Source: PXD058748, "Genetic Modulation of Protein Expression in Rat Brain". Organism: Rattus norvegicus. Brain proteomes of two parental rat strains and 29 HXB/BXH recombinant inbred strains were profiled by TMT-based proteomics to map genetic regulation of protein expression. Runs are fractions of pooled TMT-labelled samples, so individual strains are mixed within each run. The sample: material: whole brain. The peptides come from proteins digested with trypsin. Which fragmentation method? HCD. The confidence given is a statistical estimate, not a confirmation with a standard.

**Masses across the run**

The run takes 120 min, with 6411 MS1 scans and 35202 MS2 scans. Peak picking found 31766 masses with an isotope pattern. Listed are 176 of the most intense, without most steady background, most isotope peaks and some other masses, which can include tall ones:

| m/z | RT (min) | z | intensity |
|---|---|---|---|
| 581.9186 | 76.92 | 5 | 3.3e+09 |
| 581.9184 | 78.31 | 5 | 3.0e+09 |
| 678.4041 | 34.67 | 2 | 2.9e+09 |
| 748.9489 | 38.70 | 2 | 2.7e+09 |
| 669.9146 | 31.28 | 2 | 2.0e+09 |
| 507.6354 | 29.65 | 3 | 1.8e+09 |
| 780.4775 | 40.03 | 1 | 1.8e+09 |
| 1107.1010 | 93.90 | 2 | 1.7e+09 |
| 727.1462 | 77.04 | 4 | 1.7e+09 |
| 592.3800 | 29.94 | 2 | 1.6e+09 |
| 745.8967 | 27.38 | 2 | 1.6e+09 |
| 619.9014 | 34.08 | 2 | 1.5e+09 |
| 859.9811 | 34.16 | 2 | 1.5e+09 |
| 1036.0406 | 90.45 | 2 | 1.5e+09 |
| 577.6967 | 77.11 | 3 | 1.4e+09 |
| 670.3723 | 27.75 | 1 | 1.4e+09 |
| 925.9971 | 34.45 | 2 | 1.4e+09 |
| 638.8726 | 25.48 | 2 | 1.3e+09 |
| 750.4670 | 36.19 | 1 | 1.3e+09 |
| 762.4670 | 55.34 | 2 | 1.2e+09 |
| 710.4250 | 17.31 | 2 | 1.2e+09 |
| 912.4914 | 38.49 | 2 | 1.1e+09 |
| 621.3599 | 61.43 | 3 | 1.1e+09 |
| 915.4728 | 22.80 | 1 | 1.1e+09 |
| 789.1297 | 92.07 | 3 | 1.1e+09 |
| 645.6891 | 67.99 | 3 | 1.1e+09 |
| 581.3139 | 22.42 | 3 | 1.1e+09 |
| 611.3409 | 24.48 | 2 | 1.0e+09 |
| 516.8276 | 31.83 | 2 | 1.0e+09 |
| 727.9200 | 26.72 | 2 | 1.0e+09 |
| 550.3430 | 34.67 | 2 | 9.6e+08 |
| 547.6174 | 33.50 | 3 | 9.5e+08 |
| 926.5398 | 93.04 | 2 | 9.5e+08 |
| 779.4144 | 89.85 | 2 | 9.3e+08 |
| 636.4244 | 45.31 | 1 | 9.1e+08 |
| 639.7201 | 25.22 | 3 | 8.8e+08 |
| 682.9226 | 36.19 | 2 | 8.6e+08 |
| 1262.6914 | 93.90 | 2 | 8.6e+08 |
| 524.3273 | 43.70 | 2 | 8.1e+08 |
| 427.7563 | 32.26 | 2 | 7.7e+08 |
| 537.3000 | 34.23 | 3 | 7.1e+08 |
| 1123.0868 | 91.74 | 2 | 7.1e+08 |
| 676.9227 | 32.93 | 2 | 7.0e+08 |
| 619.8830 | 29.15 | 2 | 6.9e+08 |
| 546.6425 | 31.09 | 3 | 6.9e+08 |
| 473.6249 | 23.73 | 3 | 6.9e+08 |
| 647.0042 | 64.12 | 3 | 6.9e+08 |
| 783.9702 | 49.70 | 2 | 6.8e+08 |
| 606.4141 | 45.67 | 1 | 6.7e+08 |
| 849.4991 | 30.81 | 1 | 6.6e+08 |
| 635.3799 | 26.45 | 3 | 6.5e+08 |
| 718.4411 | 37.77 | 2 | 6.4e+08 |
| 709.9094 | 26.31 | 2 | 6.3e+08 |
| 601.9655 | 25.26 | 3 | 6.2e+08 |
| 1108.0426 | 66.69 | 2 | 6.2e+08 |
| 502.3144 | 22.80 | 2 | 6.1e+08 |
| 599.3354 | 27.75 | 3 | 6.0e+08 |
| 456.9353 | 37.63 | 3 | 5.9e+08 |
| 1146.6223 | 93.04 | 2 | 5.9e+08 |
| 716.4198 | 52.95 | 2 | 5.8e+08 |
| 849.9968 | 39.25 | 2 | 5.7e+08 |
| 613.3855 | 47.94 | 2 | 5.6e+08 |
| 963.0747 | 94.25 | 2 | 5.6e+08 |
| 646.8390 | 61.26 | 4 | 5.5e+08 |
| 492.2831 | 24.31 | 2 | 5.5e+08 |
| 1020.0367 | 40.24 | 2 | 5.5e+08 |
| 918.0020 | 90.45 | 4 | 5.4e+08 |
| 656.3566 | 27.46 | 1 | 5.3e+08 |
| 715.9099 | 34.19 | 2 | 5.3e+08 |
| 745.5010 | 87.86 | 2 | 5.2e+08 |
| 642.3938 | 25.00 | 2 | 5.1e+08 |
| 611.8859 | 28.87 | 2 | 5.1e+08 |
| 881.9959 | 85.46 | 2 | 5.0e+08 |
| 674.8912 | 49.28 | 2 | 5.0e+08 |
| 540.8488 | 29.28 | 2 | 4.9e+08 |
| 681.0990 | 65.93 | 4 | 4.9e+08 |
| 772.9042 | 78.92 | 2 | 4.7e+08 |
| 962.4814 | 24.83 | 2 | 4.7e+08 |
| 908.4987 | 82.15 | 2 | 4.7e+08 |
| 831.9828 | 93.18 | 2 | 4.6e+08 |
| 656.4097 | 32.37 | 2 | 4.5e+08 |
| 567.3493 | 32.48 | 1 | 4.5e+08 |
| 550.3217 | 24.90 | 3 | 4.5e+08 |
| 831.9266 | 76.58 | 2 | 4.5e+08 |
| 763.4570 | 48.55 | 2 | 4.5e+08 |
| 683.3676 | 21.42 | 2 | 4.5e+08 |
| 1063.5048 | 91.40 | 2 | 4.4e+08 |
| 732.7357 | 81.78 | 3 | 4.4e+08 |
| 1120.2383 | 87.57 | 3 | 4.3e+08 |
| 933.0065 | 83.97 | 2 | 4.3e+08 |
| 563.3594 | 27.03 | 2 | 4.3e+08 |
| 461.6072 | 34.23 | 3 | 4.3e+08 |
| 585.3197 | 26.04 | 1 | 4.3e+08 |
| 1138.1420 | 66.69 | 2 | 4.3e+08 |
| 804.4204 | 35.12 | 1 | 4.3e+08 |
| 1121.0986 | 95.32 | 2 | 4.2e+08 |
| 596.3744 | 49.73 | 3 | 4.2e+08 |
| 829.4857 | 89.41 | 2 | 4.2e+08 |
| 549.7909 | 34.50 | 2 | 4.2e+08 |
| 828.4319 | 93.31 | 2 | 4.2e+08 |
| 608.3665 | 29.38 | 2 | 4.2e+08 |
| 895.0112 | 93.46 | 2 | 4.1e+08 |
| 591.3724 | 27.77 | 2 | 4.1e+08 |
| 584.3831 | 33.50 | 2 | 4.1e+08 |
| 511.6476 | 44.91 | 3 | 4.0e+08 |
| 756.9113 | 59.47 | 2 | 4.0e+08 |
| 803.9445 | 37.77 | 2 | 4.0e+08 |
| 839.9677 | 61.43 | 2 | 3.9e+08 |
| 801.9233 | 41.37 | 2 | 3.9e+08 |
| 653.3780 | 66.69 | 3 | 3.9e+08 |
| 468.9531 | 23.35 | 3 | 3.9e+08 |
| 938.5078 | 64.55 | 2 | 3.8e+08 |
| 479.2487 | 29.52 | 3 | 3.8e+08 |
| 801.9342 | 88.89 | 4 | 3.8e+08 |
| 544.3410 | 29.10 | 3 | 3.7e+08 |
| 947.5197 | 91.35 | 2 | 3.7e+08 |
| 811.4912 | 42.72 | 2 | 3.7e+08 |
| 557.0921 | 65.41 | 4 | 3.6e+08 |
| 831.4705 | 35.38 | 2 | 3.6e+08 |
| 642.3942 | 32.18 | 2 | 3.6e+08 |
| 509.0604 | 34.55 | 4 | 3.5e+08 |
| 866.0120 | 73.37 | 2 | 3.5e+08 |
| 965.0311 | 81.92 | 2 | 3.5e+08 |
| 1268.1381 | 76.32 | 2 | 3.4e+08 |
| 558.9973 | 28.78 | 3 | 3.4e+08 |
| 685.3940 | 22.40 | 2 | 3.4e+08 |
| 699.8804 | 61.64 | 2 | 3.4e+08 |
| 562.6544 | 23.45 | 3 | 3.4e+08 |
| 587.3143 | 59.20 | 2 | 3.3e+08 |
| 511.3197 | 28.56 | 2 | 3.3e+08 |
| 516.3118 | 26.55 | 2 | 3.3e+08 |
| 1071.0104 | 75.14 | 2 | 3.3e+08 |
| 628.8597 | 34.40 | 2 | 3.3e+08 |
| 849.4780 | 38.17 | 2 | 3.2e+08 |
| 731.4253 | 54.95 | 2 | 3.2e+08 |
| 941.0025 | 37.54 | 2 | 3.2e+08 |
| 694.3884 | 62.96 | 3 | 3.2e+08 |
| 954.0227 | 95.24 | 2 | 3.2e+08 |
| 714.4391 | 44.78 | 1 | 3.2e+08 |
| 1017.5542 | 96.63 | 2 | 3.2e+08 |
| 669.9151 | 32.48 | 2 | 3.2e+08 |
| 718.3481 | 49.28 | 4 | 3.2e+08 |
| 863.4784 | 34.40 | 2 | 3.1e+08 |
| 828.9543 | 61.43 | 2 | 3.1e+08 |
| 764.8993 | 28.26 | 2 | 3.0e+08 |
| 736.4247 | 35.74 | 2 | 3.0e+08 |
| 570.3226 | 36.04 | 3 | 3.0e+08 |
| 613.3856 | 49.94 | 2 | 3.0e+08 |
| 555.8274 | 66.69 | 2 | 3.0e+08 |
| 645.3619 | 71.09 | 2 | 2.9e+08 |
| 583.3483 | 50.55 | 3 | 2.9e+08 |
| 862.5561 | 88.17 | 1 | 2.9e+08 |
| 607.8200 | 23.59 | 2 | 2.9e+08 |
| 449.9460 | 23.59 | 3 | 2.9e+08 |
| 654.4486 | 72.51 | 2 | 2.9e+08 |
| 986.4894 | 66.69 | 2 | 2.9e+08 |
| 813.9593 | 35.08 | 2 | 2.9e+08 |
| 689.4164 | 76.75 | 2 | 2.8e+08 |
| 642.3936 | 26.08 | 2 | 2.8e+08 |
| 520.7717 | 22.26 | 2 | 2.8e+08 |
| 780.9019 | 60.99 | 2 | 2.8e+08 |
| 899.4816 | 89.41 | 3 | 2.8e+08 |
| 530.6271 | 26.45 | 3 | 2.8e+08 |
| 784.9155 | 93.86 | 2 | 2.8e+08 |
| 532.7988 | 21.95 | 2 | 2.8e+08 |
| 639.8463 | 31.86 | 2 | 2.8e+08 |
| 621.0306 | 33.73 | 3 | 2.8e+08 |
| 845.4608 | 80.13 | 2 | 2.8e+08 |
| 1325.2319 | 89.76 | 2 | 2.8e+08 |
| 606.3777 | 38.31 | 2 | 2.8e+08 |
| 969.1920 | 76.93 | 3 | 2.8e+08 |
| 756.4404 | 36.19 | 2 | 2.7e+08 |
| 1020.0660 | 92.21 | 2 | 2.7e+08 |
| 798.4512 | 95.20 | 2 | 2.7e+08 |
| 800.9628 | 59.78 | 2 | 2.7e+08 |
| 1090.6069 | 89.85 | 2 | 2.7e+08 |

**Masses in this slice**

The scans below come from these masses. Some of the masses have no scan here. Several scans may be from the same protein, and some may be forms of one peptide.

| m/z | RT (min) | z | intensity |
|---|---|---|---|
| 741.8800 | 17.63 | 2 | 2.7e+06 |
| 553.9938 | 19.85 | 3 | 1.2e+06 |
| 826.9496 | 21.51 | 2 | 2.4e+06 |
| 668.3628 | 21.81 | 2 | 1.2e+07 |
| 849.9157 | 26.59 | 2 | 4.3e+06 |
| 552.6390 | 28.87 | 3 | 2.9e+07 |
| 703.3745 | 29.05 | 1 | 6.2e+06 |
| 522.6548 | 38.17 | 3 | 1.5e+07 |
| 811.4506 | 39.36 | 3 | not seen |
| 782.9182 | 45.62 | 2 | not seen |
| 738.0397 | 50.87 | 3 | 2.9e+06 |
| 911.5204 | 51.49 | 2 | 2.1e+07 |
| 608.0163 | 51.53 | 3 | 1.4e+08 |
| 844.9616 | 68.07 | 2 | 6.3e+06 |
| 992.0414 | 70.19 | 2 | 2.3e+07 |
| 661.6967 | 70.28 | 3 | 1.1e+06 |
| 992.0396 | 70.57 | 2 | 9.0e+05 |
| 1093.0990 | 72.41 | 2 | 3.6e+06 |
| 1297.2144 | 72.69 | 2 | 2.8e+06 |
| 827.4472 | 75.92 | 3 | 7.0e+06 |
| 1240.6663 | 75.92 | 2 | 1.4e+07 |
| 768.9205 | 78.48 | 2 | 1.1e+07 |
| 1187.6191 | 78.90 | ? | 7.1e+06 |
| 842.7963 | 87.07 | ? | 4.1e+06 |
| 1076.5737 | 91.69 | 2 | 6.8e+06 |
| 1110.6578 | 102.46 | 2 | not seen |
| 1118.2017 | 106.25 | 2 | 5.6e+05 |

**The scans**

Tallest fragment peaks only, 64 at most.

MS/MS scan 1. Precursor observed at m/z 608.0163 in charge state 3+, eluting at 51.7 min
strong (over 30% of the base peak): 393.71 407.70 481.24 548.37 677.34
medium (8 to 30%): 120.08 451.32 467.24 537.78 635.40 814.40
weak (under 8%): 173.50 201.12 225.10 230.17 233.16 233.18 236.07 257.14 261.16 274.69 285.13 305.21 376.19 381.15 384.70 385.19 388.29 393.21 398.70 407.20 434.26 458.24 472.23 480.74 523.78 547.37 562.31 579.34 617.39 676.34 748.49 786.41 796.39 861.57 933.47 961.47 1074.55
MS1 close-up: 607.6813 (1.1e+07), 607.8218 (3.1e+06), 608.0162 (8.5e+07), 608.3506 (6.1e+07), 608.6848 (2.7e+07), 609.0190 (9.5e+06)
Labelled peaks: 120.08 (immonium F) | 201.12 (internal-IS) | 233.16 (internal-FL-CO) | 257.14 (internal-HF-CO) | 261.16 (internal-FL) | 274.69 (y2++) | 285.13 (internal-HF) | 305.21 (tag ion) | 381.15 (internal-QDH) | 398.70 (b4-H2O++) | 407.70 (b4++) | 434.26 (b1) | 451.32 (y1) | 472.23 (b5-H2O++) | 481.24 (b5++) | 537.78 (b6++) | 548.37 (y2) | 562.31 (b2) | 617.39 (y3-H2O) | 635.40 (y3) | 677.34 (b3) | 748.49 (y4) | 786.41 (a4) | 796.39 (b4-H2O) | 814.40 (b4) | 861.57 (y5) | 933.47 (a5) | 961.47 (b5) | 1074.55 (b6)
Best match: (tmtpro)-EQDHFLISPK(tmtpro)
How sure: firm
Source protein: Adducin 2 (Add2, F8WFS9)

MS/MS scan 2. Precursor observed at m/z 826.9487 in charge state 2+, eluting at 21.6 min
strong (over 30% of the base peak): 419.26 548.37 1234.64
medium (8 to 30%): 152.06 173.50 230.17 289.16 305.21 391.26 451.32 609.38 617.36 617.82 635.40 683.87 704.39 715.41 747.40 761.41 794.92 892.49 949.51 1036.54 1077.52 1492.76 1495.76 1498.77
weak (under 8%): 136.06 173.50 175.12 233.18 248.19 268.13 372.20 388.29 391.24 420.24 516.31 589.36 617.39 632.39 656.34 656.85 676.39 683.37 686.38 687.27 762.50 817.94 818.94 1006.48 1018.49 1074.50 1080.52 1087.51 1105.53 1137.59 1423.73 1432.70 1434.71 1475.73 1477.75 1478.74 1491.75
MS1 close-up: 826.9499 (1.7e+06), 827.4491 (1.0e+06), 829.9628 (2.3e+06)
Labelled peaks: 305.21 (tag ion) | 391.26 (a1) | 419.26 (b1) | 451.32 (y1) | 516.31 (b2) | 548.37 (y2) | 589.36 (a3) | 617.36 (b3) | 617.39 (y3-H2O) | 617.82 (y9++) | 635.40 (y3) | 676.39 (a4) | 686.38 (b4-H2O) | 704.39 (b4) | 761.41 (b5) | 817.94 (prec-H2O++) | 892.49 (y5) | 949.51 (y6) | 1018.49 (b7) | 1036.54 (y7) | 1087.51 (b8-H2O) | 1105.53 (b8) | 1137.59 (y8) | 1234.64 (y9)
Best match: (tmtpro)-NPTSGPC(cam)SPK(tmtpro)
How sure: firm
Source protein: Complement C4 (C4, P08649)

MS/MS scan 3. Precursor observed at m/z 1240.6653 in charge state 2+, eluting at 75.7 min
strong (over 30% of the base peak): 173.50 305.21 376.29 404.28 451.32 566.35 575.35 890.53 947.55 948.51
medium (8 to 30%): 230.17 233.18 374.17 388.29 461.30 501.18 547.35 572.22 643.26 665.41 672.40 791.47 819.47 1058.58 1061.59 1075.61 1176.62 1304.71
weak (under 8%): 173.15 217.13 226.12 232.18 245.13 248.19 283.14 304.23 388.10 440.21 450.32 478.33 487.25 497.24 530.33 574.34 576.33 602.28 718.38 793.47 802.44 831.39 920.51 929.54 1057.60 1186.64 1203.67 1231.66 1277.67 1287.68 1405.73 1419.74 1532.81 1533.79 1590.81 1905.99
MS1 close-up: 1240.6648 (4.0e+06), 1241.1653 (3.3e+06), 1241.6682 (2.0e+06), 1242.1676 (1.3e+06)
Labelled peaks: 217.13 (internal-PF-CO) | 226.12 (internal-PQ) | 245.13 (internal-PF) | 283.14 (internal-QGP) | 305.21 (tag ion) | 374.17 (internal-PFE) | 376.29 (a1) | 404.28 (b1) | 440.21 (internal-PQVD) | 451.32 (y1) | 461.30 (b2) | 487.25 (internal-PFEL) | 547.35 (a3) | 566.35 (y2) | 575.35 (b3) | 602.28 (internal-PFELD) | 665.41 (y3) | 672.40 (b4) | 791.47 (a5) | 793.47 (y4) | 802.44 (b5-NH3) | 819.47 (b5) | 890.53 (y5) | 920.51 (a6) | 929.54 (y6-H2O) | 947.55 (y6) | 948.51 (b6) | 1057.60 (y7-H2O) | 1058.58 (y7-NH3) | 1061.59 (b7) | 1075.61 (y7) | 1176.62 (b8) | 1186.64 (y8-NH3) | 1203.67 (y8) | 1231.66 (prec-H2O++) | 1277.67 (b9) | 1287.68 (y9-NH3) | 1304.71 (y9) | 1405.73 (b10) | 1419.74 (y10) | 1532.81 (y11) | 1533.79 (b11) | 1590.81 (b12) | 1905.99 (y14)
Best match: (tmtpro)-VGNPFELDTQQGPQVDK(tmtpro)
How sure: firm
Source protein: Aldehyde dehydrogenase X, mitochondrial (Aldh1b1, Q66HF8)

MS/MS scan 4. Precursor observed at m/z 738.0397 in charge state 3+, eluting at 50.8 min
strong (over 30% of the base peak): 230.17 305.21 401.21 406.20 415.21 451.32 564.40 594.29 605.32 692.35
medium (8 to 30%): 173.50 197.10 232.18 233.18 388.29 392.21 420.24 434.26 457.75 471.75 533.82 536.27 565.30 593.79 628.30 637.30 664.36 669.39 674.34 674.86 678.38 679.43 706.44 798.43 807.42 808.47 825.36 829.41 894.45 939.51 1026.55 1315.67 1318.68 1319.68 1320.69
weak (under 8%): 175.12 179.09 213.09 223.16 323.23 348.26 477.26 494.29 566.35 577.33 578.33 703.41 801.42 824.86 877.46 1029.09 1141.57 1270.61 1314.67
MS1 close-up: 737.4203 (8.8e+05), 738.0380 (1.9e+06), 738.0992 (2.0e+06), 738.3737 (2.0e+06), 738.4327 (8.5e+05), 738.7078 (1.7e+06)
Labelled peaks: 305.21 (tag ion) | 406.20 (b5-H2O++) | 415.21 (b5++) | 420.24 (b1) | 451.32 (y1) | 471.75 (b6++) | 477.26 (b2) | 536.27 (b7++) | 564.40 (y2) | 577.33 (a3) | 593.79 (b8++) | 594.29 (b8++ isotope) | 605.32 (b3) | 628.30 (b9-H2O++) | 637.30 (b9++) | 664.36 (a4) | 674.34 (b4-H2O) | 679.43 (y3) | 692.35 (b4) | 801.42 (a5) | 808.47 (y4) | 824.86 (b12++) | 825.36 (b12++ isotope) | 829.41 (b5) | 939.51 (y5) | 1026.55 (y6) | 1141.57 (y7) | 1270.61 (y8)
Best match: (tmtpro)-DGQSHLEDSMEDLK(tmtpro)
How sure: firm
Source protein: Transmembrane and coiled-coil domain family 2 (Tmcc2, D3ZE26)

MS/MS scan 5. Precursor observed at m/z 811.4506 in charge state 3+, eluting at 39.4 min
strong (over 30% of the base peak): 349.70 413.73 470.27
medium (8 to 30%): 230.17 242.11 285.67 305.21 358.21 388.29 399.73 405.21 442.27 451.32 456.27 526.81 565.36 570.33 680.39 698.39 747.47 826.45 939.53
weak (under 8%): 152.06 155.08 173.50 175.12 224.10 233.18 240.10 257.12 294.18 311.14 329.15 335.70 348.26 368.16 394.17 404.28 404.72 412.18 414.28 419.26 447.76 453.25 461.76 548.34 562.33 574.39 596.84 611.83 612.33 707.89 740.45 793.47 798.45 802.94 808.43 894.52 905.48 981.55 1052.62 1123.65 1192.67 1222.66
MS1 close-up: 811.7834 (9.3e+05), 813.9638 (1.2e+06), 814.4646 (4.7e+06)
Labelled peaks: 155.08 (internal-PG) | 224.10 (internal-SPG-H2O) | 242.11 (internal-SPG) | 257.12 (internal-QQ) | 285.67 (b2++) | 305.21 (tag ion) | 329.15 (internal-SPGS) | 349.70 (b3++) | 404.72 (b4-H2O++) | 405.21 (b4-NH3++) | 413.73 (b4++) | 414.28 (a1) | 442.27 (b1) | 447.76 (y5++) | 451.32 (y1) | 461.76 (b5-NH3++) | 470.27 (b5++) | 526.81 (b6++) | 548.34 (y2-NH3) | 562.33 (b7++) | 565.36 (y2) | 570.33 (b2) | 596.84 (b8-H2O++) | 611.83 (y9++) | 612.33 (y9++ isotope) | 680.39 (y3) | 698.39 (b3) | 793.47 (y4) | 798.45 (a4) | 808.43 (b4-H2O) | 826.45 (b4) | 894.52 (y5) | 939.53 (b5) | 981.55 (y6) | 1052.62 (b6) | 1123.65 (b7) | 1192.67 (b8-H2O) | 1222.66 (y9)
Best match: (tmtpro)-HQQQLLASPGSSTIDNK(tmtpro)
How sure: firm
Source protein: Exportin-4 (Xpo4, A0ABK0LER7)

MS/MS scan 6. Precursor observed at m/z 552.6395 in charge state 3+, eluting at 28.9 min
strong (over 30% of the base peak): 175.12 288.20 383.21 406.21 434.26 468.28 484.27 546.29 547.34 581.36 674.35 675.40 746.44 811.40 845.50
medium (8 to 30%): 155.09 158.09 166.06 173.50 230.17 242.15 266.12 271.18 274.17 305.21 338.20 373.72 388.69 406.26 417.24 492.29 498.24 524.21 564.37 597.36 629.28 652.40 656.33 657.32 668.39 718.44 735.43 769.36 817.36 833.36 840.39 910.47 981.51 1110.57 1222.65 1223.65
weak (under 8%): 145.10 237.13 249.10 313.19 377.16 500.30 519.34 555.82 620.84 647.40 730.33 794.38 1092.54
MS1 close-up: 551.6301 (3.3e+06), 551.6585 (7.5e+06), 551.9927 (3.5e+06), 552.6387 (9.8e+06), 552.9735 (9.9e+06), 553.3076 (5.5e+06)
Labelled peaks: 158.09 (y1-NH3) | 175.12 (y1) | 237.13 (internal-VH) | 242.15 (internal-LQ) | 266.12 (internal-HQ) | 271.18 (y2-NH3) | 288.20 (y2) | 305.21 (tag ion) | 313.19 (internal-LQA) | 406.21 (y6++) | 406.26 (a1) | 417.24 (y3) | 434.26 (b1) | 519.34 (a2) | 524.21 (internal-HQEE) | 546.29 (y4) | 547.34 (b2) | 555.82 (b7++) | 647.40 (a3) | 656.33 (y5-H2O) | 657.32 (y5-NH3) | 674.35 (y5) | 675.40 (b3) | 718.44 (a4) | 746.44 (b4) | 794.38 (y6-NH3) | 811.40 (y6) | 845.50 (b5) | 910.47 (y7) | 981.51 (y8) | 1092.54 (y9-NH3) | 1222.65 (y10) | 1223.65 (y10 isotope)
Best match: (tmtpro)-ELQAVHQEELR
How sure: firm
Source protein: Myosin phosphatase Rho interacting protein (Mprip, A0A0G2JUR5)
Apparently also in the isolation window: (tmtpro)-YLATASTM(ox)DHAR/3 at m/z 552.95, with 383.21 (y3) | 498.24 (y4) | 581.36 (b2) | 652.40 (b3) | 833.36 (y7)

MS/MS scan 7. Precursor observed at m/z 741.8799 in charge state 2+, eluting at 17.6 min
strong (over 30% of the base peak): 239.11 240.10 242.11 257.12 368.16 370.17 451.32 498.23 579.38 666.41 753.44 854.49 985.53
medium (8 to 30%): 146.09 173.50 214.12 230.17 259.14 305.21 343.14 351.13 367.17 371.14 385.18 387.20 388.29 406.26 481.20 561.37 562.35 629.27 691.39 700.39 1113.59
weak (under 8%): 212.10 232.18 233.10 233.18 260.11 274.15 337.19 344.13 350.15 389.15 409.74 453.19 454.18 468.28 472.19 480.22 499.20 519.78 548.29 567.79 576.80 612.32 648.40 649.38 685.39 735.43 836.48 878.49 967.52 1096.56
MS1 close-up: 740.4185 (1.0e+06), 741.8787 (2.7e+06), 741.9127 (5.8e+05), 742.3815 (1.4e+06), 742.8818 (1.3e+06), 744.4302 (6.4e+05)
Labelled peaks: 214.12 (a2) | 233.10 (internal-MT) | 242.11 (b2) | 257.12 (internal-QQ) | 260.11 (internal-QM) | 305.21 (tag ion) | 370.17 (b3) | 385.18 (internal-QQQ) | 451.32 (y1) | 480.22 (b4-H2O) | 481.20 (b4-NH3) | 498.23 (b4) | 548.29 (y7-H2O++) | 561.37 (y2-H2O) | 562.35 (y2-NH3) | 579.38 (y2) | 612.32 (y8-H2O++) | 629.27 (b5) | 648.40 (y3-H2O) | 649.38 (y3-NH3) | 666.41 (y3) | 735.43 (y4-H2O) | 753.44 (y4) | 836.48 (y5-H2O) | 854.49 (y5) | 967.52 (y6-H2O) | 985.53 (y6) | 1096.56 (y7-NH3) | 1113.59 (y7)
Best match: (ac)-AQQQMTSSQK(tmtpro)
How sure: firm
Source protein: E2 ubiquitin-conjugating enzyme (Ube2r2, B2RZ96)

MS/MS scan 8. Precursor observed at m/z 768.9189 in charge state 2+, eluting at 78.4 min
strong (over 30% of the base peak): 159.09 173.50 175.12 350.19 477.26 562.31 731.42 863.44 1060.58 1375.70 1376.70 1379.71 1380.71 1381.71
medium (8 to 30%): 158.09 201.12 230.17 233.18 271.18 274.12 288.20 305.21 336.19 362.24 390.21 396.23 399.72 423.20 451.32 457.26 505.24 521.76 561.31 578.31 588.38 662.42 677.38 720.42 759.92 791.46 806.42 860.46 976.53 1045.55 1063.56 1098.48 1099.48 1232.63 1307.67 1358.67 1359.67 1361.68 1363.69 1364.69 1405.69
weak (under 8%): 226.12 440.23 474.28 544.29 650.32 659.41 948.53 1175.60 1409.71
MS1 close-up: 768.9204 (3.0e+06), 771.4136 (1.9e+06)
Labelled peaks: 158.09 (y1-NH3) | 159.09 (immonium W) | 175.12 (y1) | 271.18 (y2-NH3) | 288.20 (y2) | 305.21 (tag ion) | 362.24 (b1) | 457.26 (y3-NH3) | 474.28 (y3) | 477.26 (b2) | 544.29 (y4-NH3) | 561.31 (y4) | 578.31 (b3) | 677.38 (b4) | 731.42 (y6) | 759.92 (prec-H2O++) | 806.42 (b5) | 860.46 (y7) | 863.44 (b6) | 948.53 (a7) | 976.53 (b7) | 1045.55 (b8-H2O) | 1060.58 (y9) | 1063.56 (b8) | 1175.60 (y10)
Best match: (tmtpro)-GDTVEGLSWLR
How sure: firm
Source protein: Putative hydroxypyruvate isomerase (Hyi, F1LZJ4)

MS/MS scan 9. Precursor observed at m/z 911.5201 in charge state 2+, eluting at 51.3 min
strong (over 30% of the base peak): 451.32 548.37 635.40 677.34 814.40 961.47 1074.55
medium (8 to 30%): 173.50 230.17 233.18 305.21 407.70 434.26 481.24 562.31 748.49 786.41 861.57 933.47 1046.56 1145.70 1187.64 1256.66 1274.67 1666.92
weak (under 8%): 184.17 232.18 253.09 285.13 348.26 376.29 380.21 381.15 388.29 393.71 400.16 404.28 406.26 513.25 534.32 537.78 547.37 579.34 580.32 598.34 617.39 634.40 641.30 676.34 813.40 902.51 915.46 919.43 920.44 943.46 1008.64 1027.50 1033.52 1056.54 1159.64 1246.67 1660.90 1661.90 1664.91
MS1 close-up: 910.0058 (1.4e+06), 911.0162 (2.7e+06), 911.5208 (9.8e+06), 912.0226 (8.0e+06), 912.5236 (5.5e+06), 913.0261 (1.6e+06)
The same neutral mass as scan 1, in a different charge state and at about the same time. Recurring here: that scan's b5++, b6, b6++, y1, y2, y3, y4 and y5.
Labelled peaks: 253.09 (internal-DH) | 285.13 (internal-HF) | 305.21 (tag ion) | 381.15 (internal-QDH) | 400.16 (internal-DHF) | 406.26 (a1) | 434.26 (b1) | 451.32 (y1) | 481.24 (b5++) | 513.25 (internal-DHFL) | 534.32 (a2) | 537.78 (b6++) | 548.37 (y2) | 562.31 (b2) | 617.39 (y3-H2O) | 635.40 (y3) | 677.34 (b3) | 748.49 (y4) | 786.41 (a4) | 814.40 (b4) | 861.57 (y5) | 902.51 (prec-H2O++) | 933.47 (a5) | 943.46 (b5-H2O) | 961.47 (b5) | 1008.64 (y6) | 1046.56 (a6) | 1056.54 (b6-H2O) | 1074.55 (b6) | 1145.70 (y7) | 1159.64 (a7) | 1187.64 (b7) | 1246.67 (a8) | 1256.66 (b8-H2O) | 1274.67 (b8)
Best match: (tmtpro)-EQDHFLISPK(tmtpro)
How sure: firm
Source protein: Adducin 2 (Add2, F8WFS9)

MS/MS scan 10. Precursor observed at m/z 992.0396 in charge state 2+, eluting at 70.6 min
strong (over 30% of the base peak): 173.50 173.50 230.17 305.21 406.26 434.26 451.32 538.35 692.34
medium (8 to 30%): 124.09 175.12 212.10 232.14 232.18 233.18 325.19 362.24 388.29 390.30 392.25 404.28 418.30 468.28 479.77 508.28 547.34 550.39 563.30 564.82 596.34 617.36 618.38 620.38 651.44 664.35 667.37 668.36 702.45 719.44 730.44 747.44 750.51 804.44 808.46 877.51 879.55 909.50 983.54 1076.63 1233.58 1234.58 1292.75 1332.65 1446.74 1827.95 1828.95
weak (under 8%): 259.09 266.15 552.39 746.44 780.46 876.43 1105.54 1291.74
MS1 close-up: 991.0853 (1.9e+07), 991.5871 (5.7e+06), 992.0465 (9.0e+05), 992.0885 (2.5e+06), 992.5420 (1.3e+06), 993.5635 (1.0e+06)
Labelled peaks: 305.21 (tag ion) | 406.26 (a1) | 434.26 (b1) | 451.32 (y1) | 538.35 (y2) | 563.30 (b2) | 651.44 (y3) | 664.35 (a3) | 692.34 (b3) | 750.51 (y4) | 876.43 (b5) | 879.55 (y5) | 1233.58 (b8) | 1234.58 (b8 isotope) | 1291.74 (y9) | 1332.65 (b9)
Best match: (tmtpro)-EEEPSVEEVLSK(tmtpro)
How sure: firm
Source protein: Adducin 2 (Add2, F8WFS9)

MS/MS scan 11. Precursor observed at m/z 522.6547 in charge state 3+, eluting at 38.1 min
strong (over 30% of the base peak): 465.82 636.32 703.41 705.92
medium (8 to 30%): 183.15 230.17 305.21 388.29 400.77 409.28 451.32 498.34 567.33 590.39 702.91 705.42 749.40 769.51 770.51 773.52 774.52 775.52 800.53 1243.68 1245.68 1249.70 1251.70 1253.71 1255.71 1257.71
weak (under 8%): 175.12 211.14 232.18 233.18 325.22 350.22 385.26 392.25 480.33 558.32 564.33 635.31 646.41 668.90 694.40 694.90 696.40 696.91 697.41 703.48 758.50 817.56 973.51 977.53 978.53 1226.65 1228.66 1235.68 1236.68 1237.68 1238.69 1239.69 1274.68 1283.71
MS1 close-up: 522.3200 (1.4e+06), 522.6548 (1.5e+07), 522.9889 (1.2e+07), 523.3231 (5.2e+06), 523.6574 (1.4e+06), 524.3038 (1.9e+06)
Labelled peaks: 305.21 (tag ion) | 392.25 (b1) | 400.77 (y4-NH3++) | 409.28 (y4++) | 451.32 (y1) | 465.82 (y5++) | 480.33 (internal-LPLR) | 558.32 (b7++) | 590.39 (y2-NH3) | 636.32 (b3) | 703.48 (y3-NH3) | 749.40 (b4) | 800.53 (y4-NH3) | 817.56 (y4)
Best match: (tmtpro)-SEDLPLRK(tmtpro)
How sure: firm
Source protein: Extended synaptotagmin-1 (Esyt1, A6KSE8)

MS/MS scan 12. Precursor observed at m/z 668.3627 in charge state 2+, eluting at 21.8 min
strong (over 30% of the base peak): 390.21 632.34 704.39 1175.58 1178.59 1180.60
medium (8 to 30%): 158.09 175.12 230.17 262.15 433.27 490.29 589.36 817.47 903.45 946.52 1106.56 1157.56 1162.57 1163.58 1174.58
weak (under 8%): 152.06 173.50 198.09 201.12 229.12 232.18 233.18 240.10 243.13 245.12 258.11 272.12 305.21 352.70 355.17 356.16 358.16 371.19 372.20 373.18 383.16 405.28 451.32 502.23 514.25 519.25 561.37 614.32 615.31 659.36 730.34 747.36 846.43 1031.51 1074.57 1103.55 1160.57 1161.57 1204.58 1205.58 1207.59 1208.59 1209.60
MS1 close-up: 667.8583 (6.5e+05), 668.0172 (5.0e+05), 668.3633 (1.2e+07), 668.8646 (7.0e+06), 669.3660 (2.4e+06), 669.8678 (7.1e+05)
Labelled peaks: 158.09 (y1-NH3) | 175.12 (y1) | 201.12 (internal-DL-CO) | 229.12 (internal-DL) | 240.10 (internal-EQ-H2O) | 243.13 (internal-LE) | 245.12 (y2-NH3) | 258.11 (internal-EQ) | 262.15 (y2) | 272.12 (internal-GVD) | 305.21 (tag ion) | 358.16 (internal-DLE) | 371.19 (internal-LEQ) | 372.20 (y3-H2O) | 373.18 (y3-NH3) | 390.21 (y3) | 405.28 (a1) | 433.27 (b1) | 490.29 (b2) | 502.23 (y4-NH3) | 519.25 (y4) | 561.37 (a3) | 589.36 (b3) | 614.32 (y5-H2O) | 615.31 (y5-NH3) | 632.34 (y5) | 659.36 (prec-H2O++) | 704.39 (b4) | 730.34 (y6-NH3) | 747.36 (y6) | 817.47 (b5) | 846.43 (y7) | 903.45 (y8) | 946.52 (b6) | 1074.57 (b7)
Best match: (tmtpro)-QGVDLEQSR
How sure: firm
Source protein: Protein phosphatase 1 regulatory subunit (Ppp1r12b, A6ICC9)

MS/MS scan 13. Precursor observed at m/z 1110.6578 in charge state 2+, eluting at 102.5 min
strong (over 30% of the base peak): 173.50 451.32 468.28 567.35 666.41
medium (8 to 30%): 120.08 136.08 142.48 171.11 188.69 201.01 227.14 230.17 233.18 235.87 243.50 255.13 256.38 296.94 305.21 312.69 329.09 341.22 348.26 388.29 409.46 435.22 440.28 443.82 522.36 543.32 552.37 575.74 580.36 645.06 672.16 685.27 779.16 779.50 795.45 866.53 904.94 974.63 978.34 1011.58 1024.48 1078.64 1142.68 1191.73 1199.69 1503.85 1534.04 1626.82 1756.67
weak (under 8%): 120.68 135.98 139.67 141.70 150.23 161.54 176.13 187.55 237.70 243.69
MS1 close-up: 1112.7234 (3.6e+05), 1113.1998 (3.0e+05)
Labelled peaks: 136.08 (immonium Y) | 305.21 (tag ion) | 440.28 (a1) | 451.32 (y1) | 468.28 (b1) | 567.35 (b2) | 580.36 (y2) | 666.41 (b3) | 779.50 (b4) | 795.45 (y4) | 866.53 (b5) | 1011.58 (b6-H2O) | 1078.64 (y7) | 1142.68 (b7) | 1191.73 (y8) | 1199.69 (b8)
Best match: (tmtpro)-YVVLSYLGLLSQEK(tmtpro)
How sure: firm
Source protein: Bcl2-like 13 (Bcl2l13, A0A8I6ABQ2)

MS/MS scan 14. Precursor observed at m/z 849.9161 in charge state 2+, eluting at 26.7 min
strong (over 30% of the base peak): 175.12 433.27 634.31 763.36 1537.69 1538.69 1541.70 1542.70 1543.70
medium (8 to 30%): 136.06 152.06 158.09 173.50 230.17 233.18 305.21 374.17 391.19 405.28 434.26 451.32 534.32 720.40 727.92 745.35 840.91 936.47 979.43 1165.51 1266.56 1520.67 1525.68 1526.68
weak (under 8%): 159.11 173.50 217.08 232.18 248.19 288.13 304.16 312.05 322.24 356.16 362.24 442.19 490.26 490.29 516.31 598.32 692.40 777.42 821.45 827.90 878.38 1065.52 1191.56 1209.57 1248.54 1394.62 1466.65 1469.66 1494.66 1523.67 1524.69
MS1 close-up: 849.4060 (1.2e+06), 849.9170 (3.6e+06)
Labelled peaks: 158.09 (y1-NH3) | 175.12 (y1) | 217.08 (internal-TD) | 288.13 (internal-TW) | 304.16 (y2) | 305.21 (tag ion) | 374.17 (y3-NH3) | 391.19 (y3) | 405.28 (a1) | 433.27 (b1) | 490.26 (y4) | 516.31 (b2-H2O) | 534.32 (b2) | 634.31 (y6) | 692.40 (a3) | 720.40 (b3) | 745.35 (y7-H2O) | 763.36 (y7) | 821.45 (b4) | 840.91 (prec-H2O++) | 878.38 (y8) | 936.47 (b5) | 979.43 (y9) | 1065.52 (b6) | 1165.51 (y10) | 1191.56 (b8-H2O) | 1209.57 (b8) | 1248.54 (y11-H2O) | 1266.56 (y11)
Best match: (tmtpro)-QTWTDEGSVSER
How sure: firm
Source protein: Endoplasmic reticulum aminopeptidase 1 (Erap1, Q9JJ22)

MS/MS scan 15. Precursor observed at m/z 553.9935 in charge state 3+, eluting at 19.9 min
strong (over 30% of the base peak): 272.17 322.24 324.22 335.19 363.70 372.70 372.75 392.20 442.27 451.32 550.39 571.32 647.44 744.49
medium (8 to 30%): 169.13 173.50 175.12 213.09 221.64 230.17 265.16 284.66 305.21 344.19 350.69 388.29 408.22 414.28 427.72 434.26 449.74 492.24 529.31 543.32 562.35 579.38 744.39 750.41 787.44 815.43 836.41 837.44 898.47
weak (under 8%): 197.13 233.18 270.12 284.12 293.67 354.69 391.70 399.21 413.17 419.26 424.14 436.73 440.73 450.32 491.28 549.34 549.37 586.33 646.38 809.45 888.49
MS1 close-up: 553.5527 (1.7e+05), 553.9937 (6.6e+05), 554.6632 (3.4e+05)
Labelled peaks: 169.13 (internal-PV-CO) | 197.13 (internal-PV) | 221.64 (b1++) | 265.16 (b2++) | 284.66 (b3-H2O++) | 293.67 (b3++) | 305.21 (tag ion) | 324.22 (y3++) | 335.19 (b4-H2O++) | 344.19 (b4++) | 363.70 (b5-H2O++) | 372.70 (b5++) | 372.75 (y4++) | 399.21 (b6-H2O++) | 408.22 (b6++) | 414.28 (a1) | 442.27 (b1) | 449.74 (b7-H2O++) | 451.32 (y1) | 529.31 (b2) | 550.39 (y2) | 586.33 (b3) | 647.44 (y3) | 744.39 (b5) | 744.49 (y4) | 787.44 (a6) | 815.43 (b6) | 898.47 (b7-H2O)
Best match: (tmtpro)-HSGTGATPPVK(tmtpro)
How sure: firm
Source protein: Paired amphipathic helix protein Sin3a (Sin3a, D3ZBP2)

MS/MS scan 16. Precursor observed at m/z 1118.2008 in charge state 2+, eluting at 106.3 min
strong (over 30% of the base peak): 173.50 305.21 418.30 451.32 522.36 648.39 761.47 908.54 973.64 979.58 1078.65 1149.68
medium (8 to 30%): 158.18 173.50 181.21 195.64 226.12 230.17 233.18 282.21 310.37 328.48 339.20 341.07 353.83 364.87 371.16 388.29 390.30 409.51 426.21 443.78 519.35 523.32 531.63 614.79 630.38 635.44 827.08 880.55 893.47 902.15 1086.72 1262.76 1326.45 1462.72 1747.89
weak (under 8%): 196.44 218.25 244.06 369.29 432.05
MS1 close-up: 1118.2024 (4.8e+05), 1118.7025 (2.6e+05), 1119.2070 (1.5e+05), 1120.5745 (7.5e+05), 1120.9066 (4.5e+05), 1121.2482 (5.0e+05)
Labelled peaks: 226.12 (internal-PQ) | 305.21 (tag ion) | 339.20 (internal-LPQ) | 390.30 (a1) | 418.30 (b1) | 451.32 (y1) | 519.35 (b2) | 522.36 (y2) | 523.32 (internal-PQLLA) | 630.38 (b3-H2O) | 635.44 (y3) | 648.39 (b3) | 761.47 (b4) | 880.55 (a5) | 908.54 (b5) | 973.64 (y6) | 979.58 (b6) | 1078.65 (b7) | 1086.72 (y7) | 1149.68 (b8) | 1262.76 (b9)
Best match: (tmtpro)-ITELFAVALPQLLAK(tmtpro)
How sure: firm
Source protein: Cohesin subunit SA (Stag2, A0A0G2K4D9)

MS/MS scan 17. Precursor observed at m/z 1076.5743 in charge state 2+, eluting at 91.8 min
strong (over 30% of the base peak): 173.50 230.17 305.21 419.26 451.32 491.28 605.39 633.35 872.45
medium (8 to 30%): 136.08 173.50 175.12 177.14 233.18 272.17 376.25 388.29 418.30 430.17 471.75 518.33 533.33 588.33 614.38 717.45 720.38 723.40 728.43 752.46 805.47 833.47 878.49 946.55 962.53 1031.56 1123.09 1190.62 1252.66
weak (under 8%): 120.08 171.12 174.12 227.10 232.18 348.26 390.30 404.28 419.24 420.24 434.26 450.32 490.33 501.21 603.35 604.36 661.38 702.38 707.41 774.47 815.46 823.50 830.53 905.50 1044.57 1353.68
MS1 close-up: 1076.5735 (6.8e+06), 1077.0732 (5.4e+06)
Labelled peaks: 136.08 (immonium Y) | 305.21 (tag ion) | 419.26 (b1) | 451.32 (y1) | 490.33 (a2) | 518.33 (b2) | 614.38 (y2) | 633.35 (b3) | 702.38 (b4-H2O) | 720.38 (b4) | 728.43 (y3) | 805.47 (a5) | 815.46 (b5-H2O) | 833.47 (b5) | 946.55 (b6) | 962.53 (y5) | 1190.62 (b8) | 1353.68 (b9)
Best match: (tmtpro)-NVDSILEDYANYK(tmtpro)
How sure: firm
Source protein: Mortality factor 4-like protein 1 (Morf4l1, Q6AYU1)

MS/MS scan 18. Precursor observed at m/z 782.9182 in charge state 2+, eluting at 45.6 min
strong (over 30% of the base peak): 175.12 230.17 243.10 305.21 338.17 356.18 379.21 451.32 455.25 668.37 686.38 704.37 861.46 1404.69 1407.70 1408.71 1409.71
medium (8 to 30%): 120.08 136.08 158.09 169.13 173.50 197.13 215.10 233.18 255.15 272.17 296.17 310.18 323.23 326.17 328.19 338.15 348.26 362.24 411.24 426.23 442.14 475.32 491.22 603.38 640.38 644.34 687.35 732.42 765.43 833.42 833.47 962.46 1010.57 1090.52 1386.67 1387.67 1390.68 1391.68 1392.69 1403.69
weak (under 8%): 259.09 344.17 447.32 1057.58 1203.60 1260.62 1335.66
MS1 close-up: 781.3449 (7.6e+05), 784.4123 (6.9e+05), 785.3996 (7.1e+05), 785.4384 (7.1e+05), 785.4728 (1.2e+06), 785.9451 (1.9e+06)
Labelled peaks: 120.08 (immonium F) | 158.09 (y1-NH3) | 175.12 (y1) | 305.21 (tag ion) | 326.17 (internal-EPV) | 362.24 (b1) | 379.21 (y3) | 447.32 (a2) | 475.32 (b2) | 491.22 (y4-NH3) | 603.38 (b3) | 687.35 (y6-NH3) | 704.37 (y6) | 732.42 (b4) | 833.42 (y7) | 833.47 (a5) | 861.46 (b5) | 962.46 (y8) | 1057.58 (b7) | 1090.52 (y9) | 1203.60 (y10)
Best match: (tmtpro)-GLQEEPVEGFR
How sure: firm
Source protein: Cell division cycle 34, ubiqiutin conjugating enzyme (Cdc34, D4A453)

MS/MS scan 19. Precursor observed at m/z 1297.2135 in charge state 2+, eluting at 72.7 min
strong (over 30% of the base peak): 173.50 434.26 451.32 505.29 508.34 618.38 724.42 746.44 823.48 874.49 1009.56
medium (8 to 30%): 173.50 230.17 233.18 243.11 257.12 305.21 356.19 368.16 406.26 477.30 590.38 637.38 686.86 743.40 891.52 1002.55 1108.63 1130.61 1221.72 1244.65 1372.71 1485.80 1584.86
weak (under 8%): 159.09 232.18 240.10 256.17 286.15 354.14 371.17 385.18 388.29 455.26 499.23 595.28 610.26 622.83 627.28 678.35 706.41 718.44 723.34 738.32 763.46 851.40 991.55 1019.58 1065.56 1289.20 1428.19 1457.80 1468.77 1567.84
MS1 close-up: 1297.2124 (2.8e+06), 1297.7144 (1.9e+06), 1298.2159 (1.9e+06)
Labelled peaks: 159.09 (immonium W) | 243.11 (internal-QN) | 257.12 (internal-QQ) | 286.15 (internal-VW) | 305.21 (tag ion) | 356.19 (internal-NQL) | 371.17 (internal-QQN) | 385.18 (internal-QQQ) | 406.26 (a1) | 434.26 (b1) | 451.32 (y1) | 455.26 (internal-NQLV) | 477.30 (a2) | 499.23 (internal-QQQN) | 505.29 (b2) | 508.34 (y2) | 590.38 (a3) | 618.38 (b3) | 637.38 (y3) | 706.41 (y4-H2O) | 718.44 (a4) | 724.42 (y4) | 746.44 (b4) | 823.48 (y5) | 874.49 (b5) | 991.55 (y6-H2O) | 1002.55 (b6) | 1009.56 (y6) | 1108.63 (y7) | 1130.61 (b7) | 1221.72 (y8) | 1244.65 (b8) | 1372.71 (b9) | 1457.80 (a10) | 1468.77 (b10-NH3) | 1485.80 (b10) | 1567.84 (b11-NH3) | 1584.86 (b11)
Best match: (tmtpro)-EAIQQQQNQLVWVSEGK(tmtpro)
How sure: firm
Source protein: Tight junction protein ZO-1 (Tjp1, A0A0G2K2P5)

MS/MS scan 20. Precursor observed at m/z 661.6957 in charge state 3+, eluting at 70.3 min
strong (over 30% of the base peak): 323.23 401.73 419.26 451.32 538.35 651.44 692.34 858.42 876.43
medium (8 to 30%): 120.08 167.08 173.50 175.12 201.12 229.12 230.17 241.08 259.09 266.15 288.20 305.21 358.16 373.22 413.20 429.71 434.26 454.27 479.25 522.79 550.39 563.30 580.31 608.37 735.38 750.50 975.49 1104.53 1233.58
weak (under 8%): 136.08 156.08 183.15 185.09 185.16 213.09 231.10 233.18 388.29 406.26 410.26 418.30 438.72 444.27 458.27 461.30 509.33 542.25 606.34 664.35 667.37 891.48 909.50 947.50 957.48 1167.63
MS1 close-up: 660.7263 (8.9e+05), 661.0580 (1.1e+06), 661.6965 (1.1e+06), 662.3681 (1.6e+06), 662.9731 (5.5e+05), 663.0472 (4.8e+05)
The same neutral mass as scan 10, in a different charge state and at about the same time. Shared peaks include scan 10's b2, b3, b5, b8, y1, y2, y3 and y4.
Labelled peaks: 167.08 (internal-PS-H2O) | 185.09 (internal-PS) | 201.12 (internal-LS) | 229.12 (internal-VE) | 231.10 (internal-EE-CO) | 241.08 (internal-EE-H2O) | 259.09 (internal-EE) | 305.21 (tag ion) | 358.16 (internal-VEE) | 406.26 (a1) | 413.20 (internal-EPSV) | 434.26 (b1) | 451.32 (y1) | 538.35 (y2) | 542.25 (internal-PSVEE) | 563.30 (b2) | 651.44 (y3) | 664.35 (a3) | 692.34 (b3) | 750.50 (y4) | 858.42 (b5-H2O) | 876.43 (b5) | 947.50 (a6) | 957.48 (b6-H2O) | 975.49 (b6) | 1104.53 (b7) | 1233.58 (b8)
Best match: (tmtpro)-EEEPSVEEVLSK(tmtpro)
How sure: firm
Source protein: Adducin 2 (Add2, F8WFS9)

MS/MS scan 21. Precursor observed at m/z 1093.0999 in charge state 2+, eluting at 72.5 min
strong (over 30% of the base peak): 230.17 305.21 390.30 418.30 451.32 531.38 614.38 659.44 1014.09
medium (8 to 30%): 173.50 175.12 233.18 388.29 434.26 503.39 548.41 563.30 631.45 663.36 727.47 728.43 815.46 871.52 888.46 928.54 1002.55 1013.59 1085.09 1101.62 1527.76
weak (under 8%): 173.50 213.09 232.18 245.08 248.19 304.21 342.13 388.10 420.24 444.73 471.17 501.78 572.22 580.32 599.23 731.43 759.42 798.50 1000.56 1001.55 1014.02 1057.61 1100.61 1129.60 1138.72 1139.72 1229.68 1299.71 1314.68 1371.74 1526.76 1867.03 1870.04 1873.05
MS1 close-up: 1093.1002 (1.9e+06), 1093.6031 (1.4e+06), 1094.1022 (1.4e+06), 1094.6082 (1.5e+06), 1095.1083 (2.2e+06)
Labelled peaks: 213.09 (internal-PD) | 245.08 (internal-DE) | 305.21 (tag ion) | 342.13 (internal-PDE) | 390.30 (a1) | 418.30 (b1) | 451.32 (y1) | 471.17 (internal-PDEE) | 503.39 (a2) | 531.38 (b2) | 599.23 (internal-PDEEQ) | 614.38 (y2) | 631.45 (a3) | 659.44 (b3) | 728.43 (y3) | 815.46 (y4) | 871.52 (b5) | 928.54 (y5) | 1000.56 (b6) | 1101.62 (a7) | 1129.60 (b7) | 1314.68 (y8) | 1526.76 (y10)
Best match: (tmtpro)-LLQPDEEQLSNYK(tmtpro)
How sure: firm
Source protein: Junctophilin (Jph3, D3ZWH2)

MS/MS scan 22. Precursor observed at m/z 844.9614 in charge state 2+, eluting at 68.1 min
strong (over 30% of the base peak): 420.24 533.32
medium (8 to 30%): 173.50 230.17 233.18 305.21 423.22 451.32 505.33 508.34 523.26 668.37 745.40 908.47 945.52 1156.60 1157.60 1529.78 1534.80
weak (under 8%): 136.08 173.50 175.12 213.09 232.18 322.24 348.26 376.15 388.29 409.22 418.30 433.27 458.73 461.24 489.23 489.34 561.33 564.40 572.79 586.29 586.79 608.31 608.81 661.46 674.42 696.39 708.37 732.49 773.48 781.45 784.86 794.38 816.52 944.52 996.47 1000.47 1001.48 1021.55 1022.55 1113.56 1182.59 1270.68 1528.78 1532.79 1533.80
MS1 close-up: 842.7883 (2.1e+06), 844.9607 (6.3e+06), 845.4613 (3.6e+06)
Labelled peaks: 136.08 (immonium Y) | 213.09 (internal-PD) | 305.21 (tag ion) | 376.15 (internal-PDY) | 420.24 (b1) | 451.32 (y1) | 489.23 (internal-IPDY) | 505.33 (a2) | 508.34 (y2) | 533.32 (b2) | 668.37 (y3) | 745.40 (b4) | 781.45 (y4) | 908.47 (b5) | 944.52 (y5) | 1021.55 (b6) | 1156.60 (y7)
Best match: (tmtpro)-DIPDYLC(cam)GK(tmtpro)
How sure: firm
Source protein: E3 ubiquitin-protein ligase CHIP (Stub1, A6HD62)

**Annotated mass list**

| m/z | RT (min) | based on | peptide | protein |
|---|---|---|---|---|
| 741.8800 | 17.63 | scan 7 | (ac)-AQQQMTSSQK(tmtpro) | Ube2r2 |
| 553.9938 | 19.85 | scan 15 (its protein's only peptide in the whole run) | (tmtpro)-HSGTGATPPVK(tmtpro) | Sin3a (rests on one peptide) |
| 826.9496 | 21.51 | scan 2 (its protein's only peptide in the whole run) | (tmtpro)-NPTSGPC(cam)SPK(tmtpro) | C4 (rests on one peptide) |
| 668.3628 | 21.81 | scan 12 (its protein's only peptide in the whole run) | (tmtpro)-QGVDLEQSR | Ppp1r12b (rests on one peptide) |
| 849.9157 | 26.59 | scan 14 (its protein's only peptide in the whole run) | (tmtpro)-QTWTDEGSVSER | Erap1 (rests on one peptide) |
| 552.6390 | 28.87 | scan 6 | (tmtpro)-ELQAVHQEELR | Mprip |
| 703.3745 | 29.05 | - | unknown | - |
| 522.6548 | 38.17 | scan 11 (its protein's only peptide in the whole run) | (tmtpro)-SEDLPLRK(tmtpro) | Esyt1 (rests on one peptide) |
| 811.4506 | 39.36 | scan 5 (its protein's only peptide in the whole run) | (tmtpro)-HQQQLLASPGSSTIDNK(tmtpro) | Xpo4 (rests on one peptide) |
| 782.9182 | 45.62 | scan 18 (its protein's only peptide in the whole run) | (tmtpro)-GLQEEPVEGFR | Cdc34 (rests on one peptide) |
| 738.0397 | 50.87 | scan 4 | (tmtpro)-DGQSHLEDSMEDLK(tmtpro) | Tmcc2 |
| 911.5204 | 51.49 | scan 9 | (tmtpro)-EQDHFLISPK(tmtpro) | Add2 |
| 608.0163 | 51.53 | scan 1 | (tmtpro)-EQDHFLISPK(tmtpro) | Add2 |
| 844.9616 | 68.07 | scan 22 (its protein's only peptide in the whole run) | (tmtpro)-DIPDYLC(cam)GK(tmtpro) | Stub1 (rests on one peptide) |
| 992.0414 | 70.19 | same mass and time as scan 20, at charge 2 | (tmtpro)-EEEPSVEEVLSK(tmtpro) | Add2 |
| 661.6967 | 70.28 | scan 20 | (tmtpro)-EEEPSVEEVLSK(tmtpro) | Add2 |
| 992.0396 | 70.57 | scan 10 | (tmtpro)-EEEPSVEEVLSK(tmtpro) | Add2 |
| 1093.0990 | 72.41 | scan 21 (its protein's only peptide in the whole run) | (tmtpro)-LLQPDEEQLSNYK(tmtpro) | Jph3 (rests on one peptide) |
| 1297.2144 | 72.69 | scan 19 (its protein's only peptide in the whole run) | (tmtpro)-EAIQQQQNQLVWVSEGK(tmtpro) | Tjp1 (rests on one peptide) |
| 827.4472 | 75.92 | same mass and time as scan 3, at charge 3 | (tmtpro)-VGNPFELDTQQGPQVDK(tmtpro) | Aldh1b1 |
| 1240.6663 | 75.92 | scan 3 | (tmtpro)-VGNPFELDTQQGPQVDK(tmtpro) | Aldh1b1 |
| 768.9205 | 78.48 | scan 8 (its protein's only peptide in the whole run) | (tmtpro)-GDTVEGLSWLR | Hyi (rests on one peptide) |
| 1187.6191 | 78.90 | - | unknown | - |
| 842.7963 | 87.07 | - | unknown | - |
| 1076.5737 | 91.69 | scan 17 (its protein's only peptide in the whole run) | (tmtpro)-NVDSILEDYANYK(tmtpro) | Morf4l1 (rests on one peptide) |
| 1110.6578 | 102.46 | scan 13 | (tmtpro)-YVVLSYLGLLSQEK(tmtpro) | Bcl2l13 |
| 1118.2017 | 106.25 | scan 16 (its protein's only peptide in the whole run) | (tmtpro)-ITELFAVALPQLLAK(tmtpro) | Stag2 (rests on one peptide) |

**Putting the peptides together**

- Scans 1, 9, 10 and 20: 2 peptides of Adducin 2 (Add2, F8WFS9). These scans cover residues 164-173 and 652-663 of its 725 residues.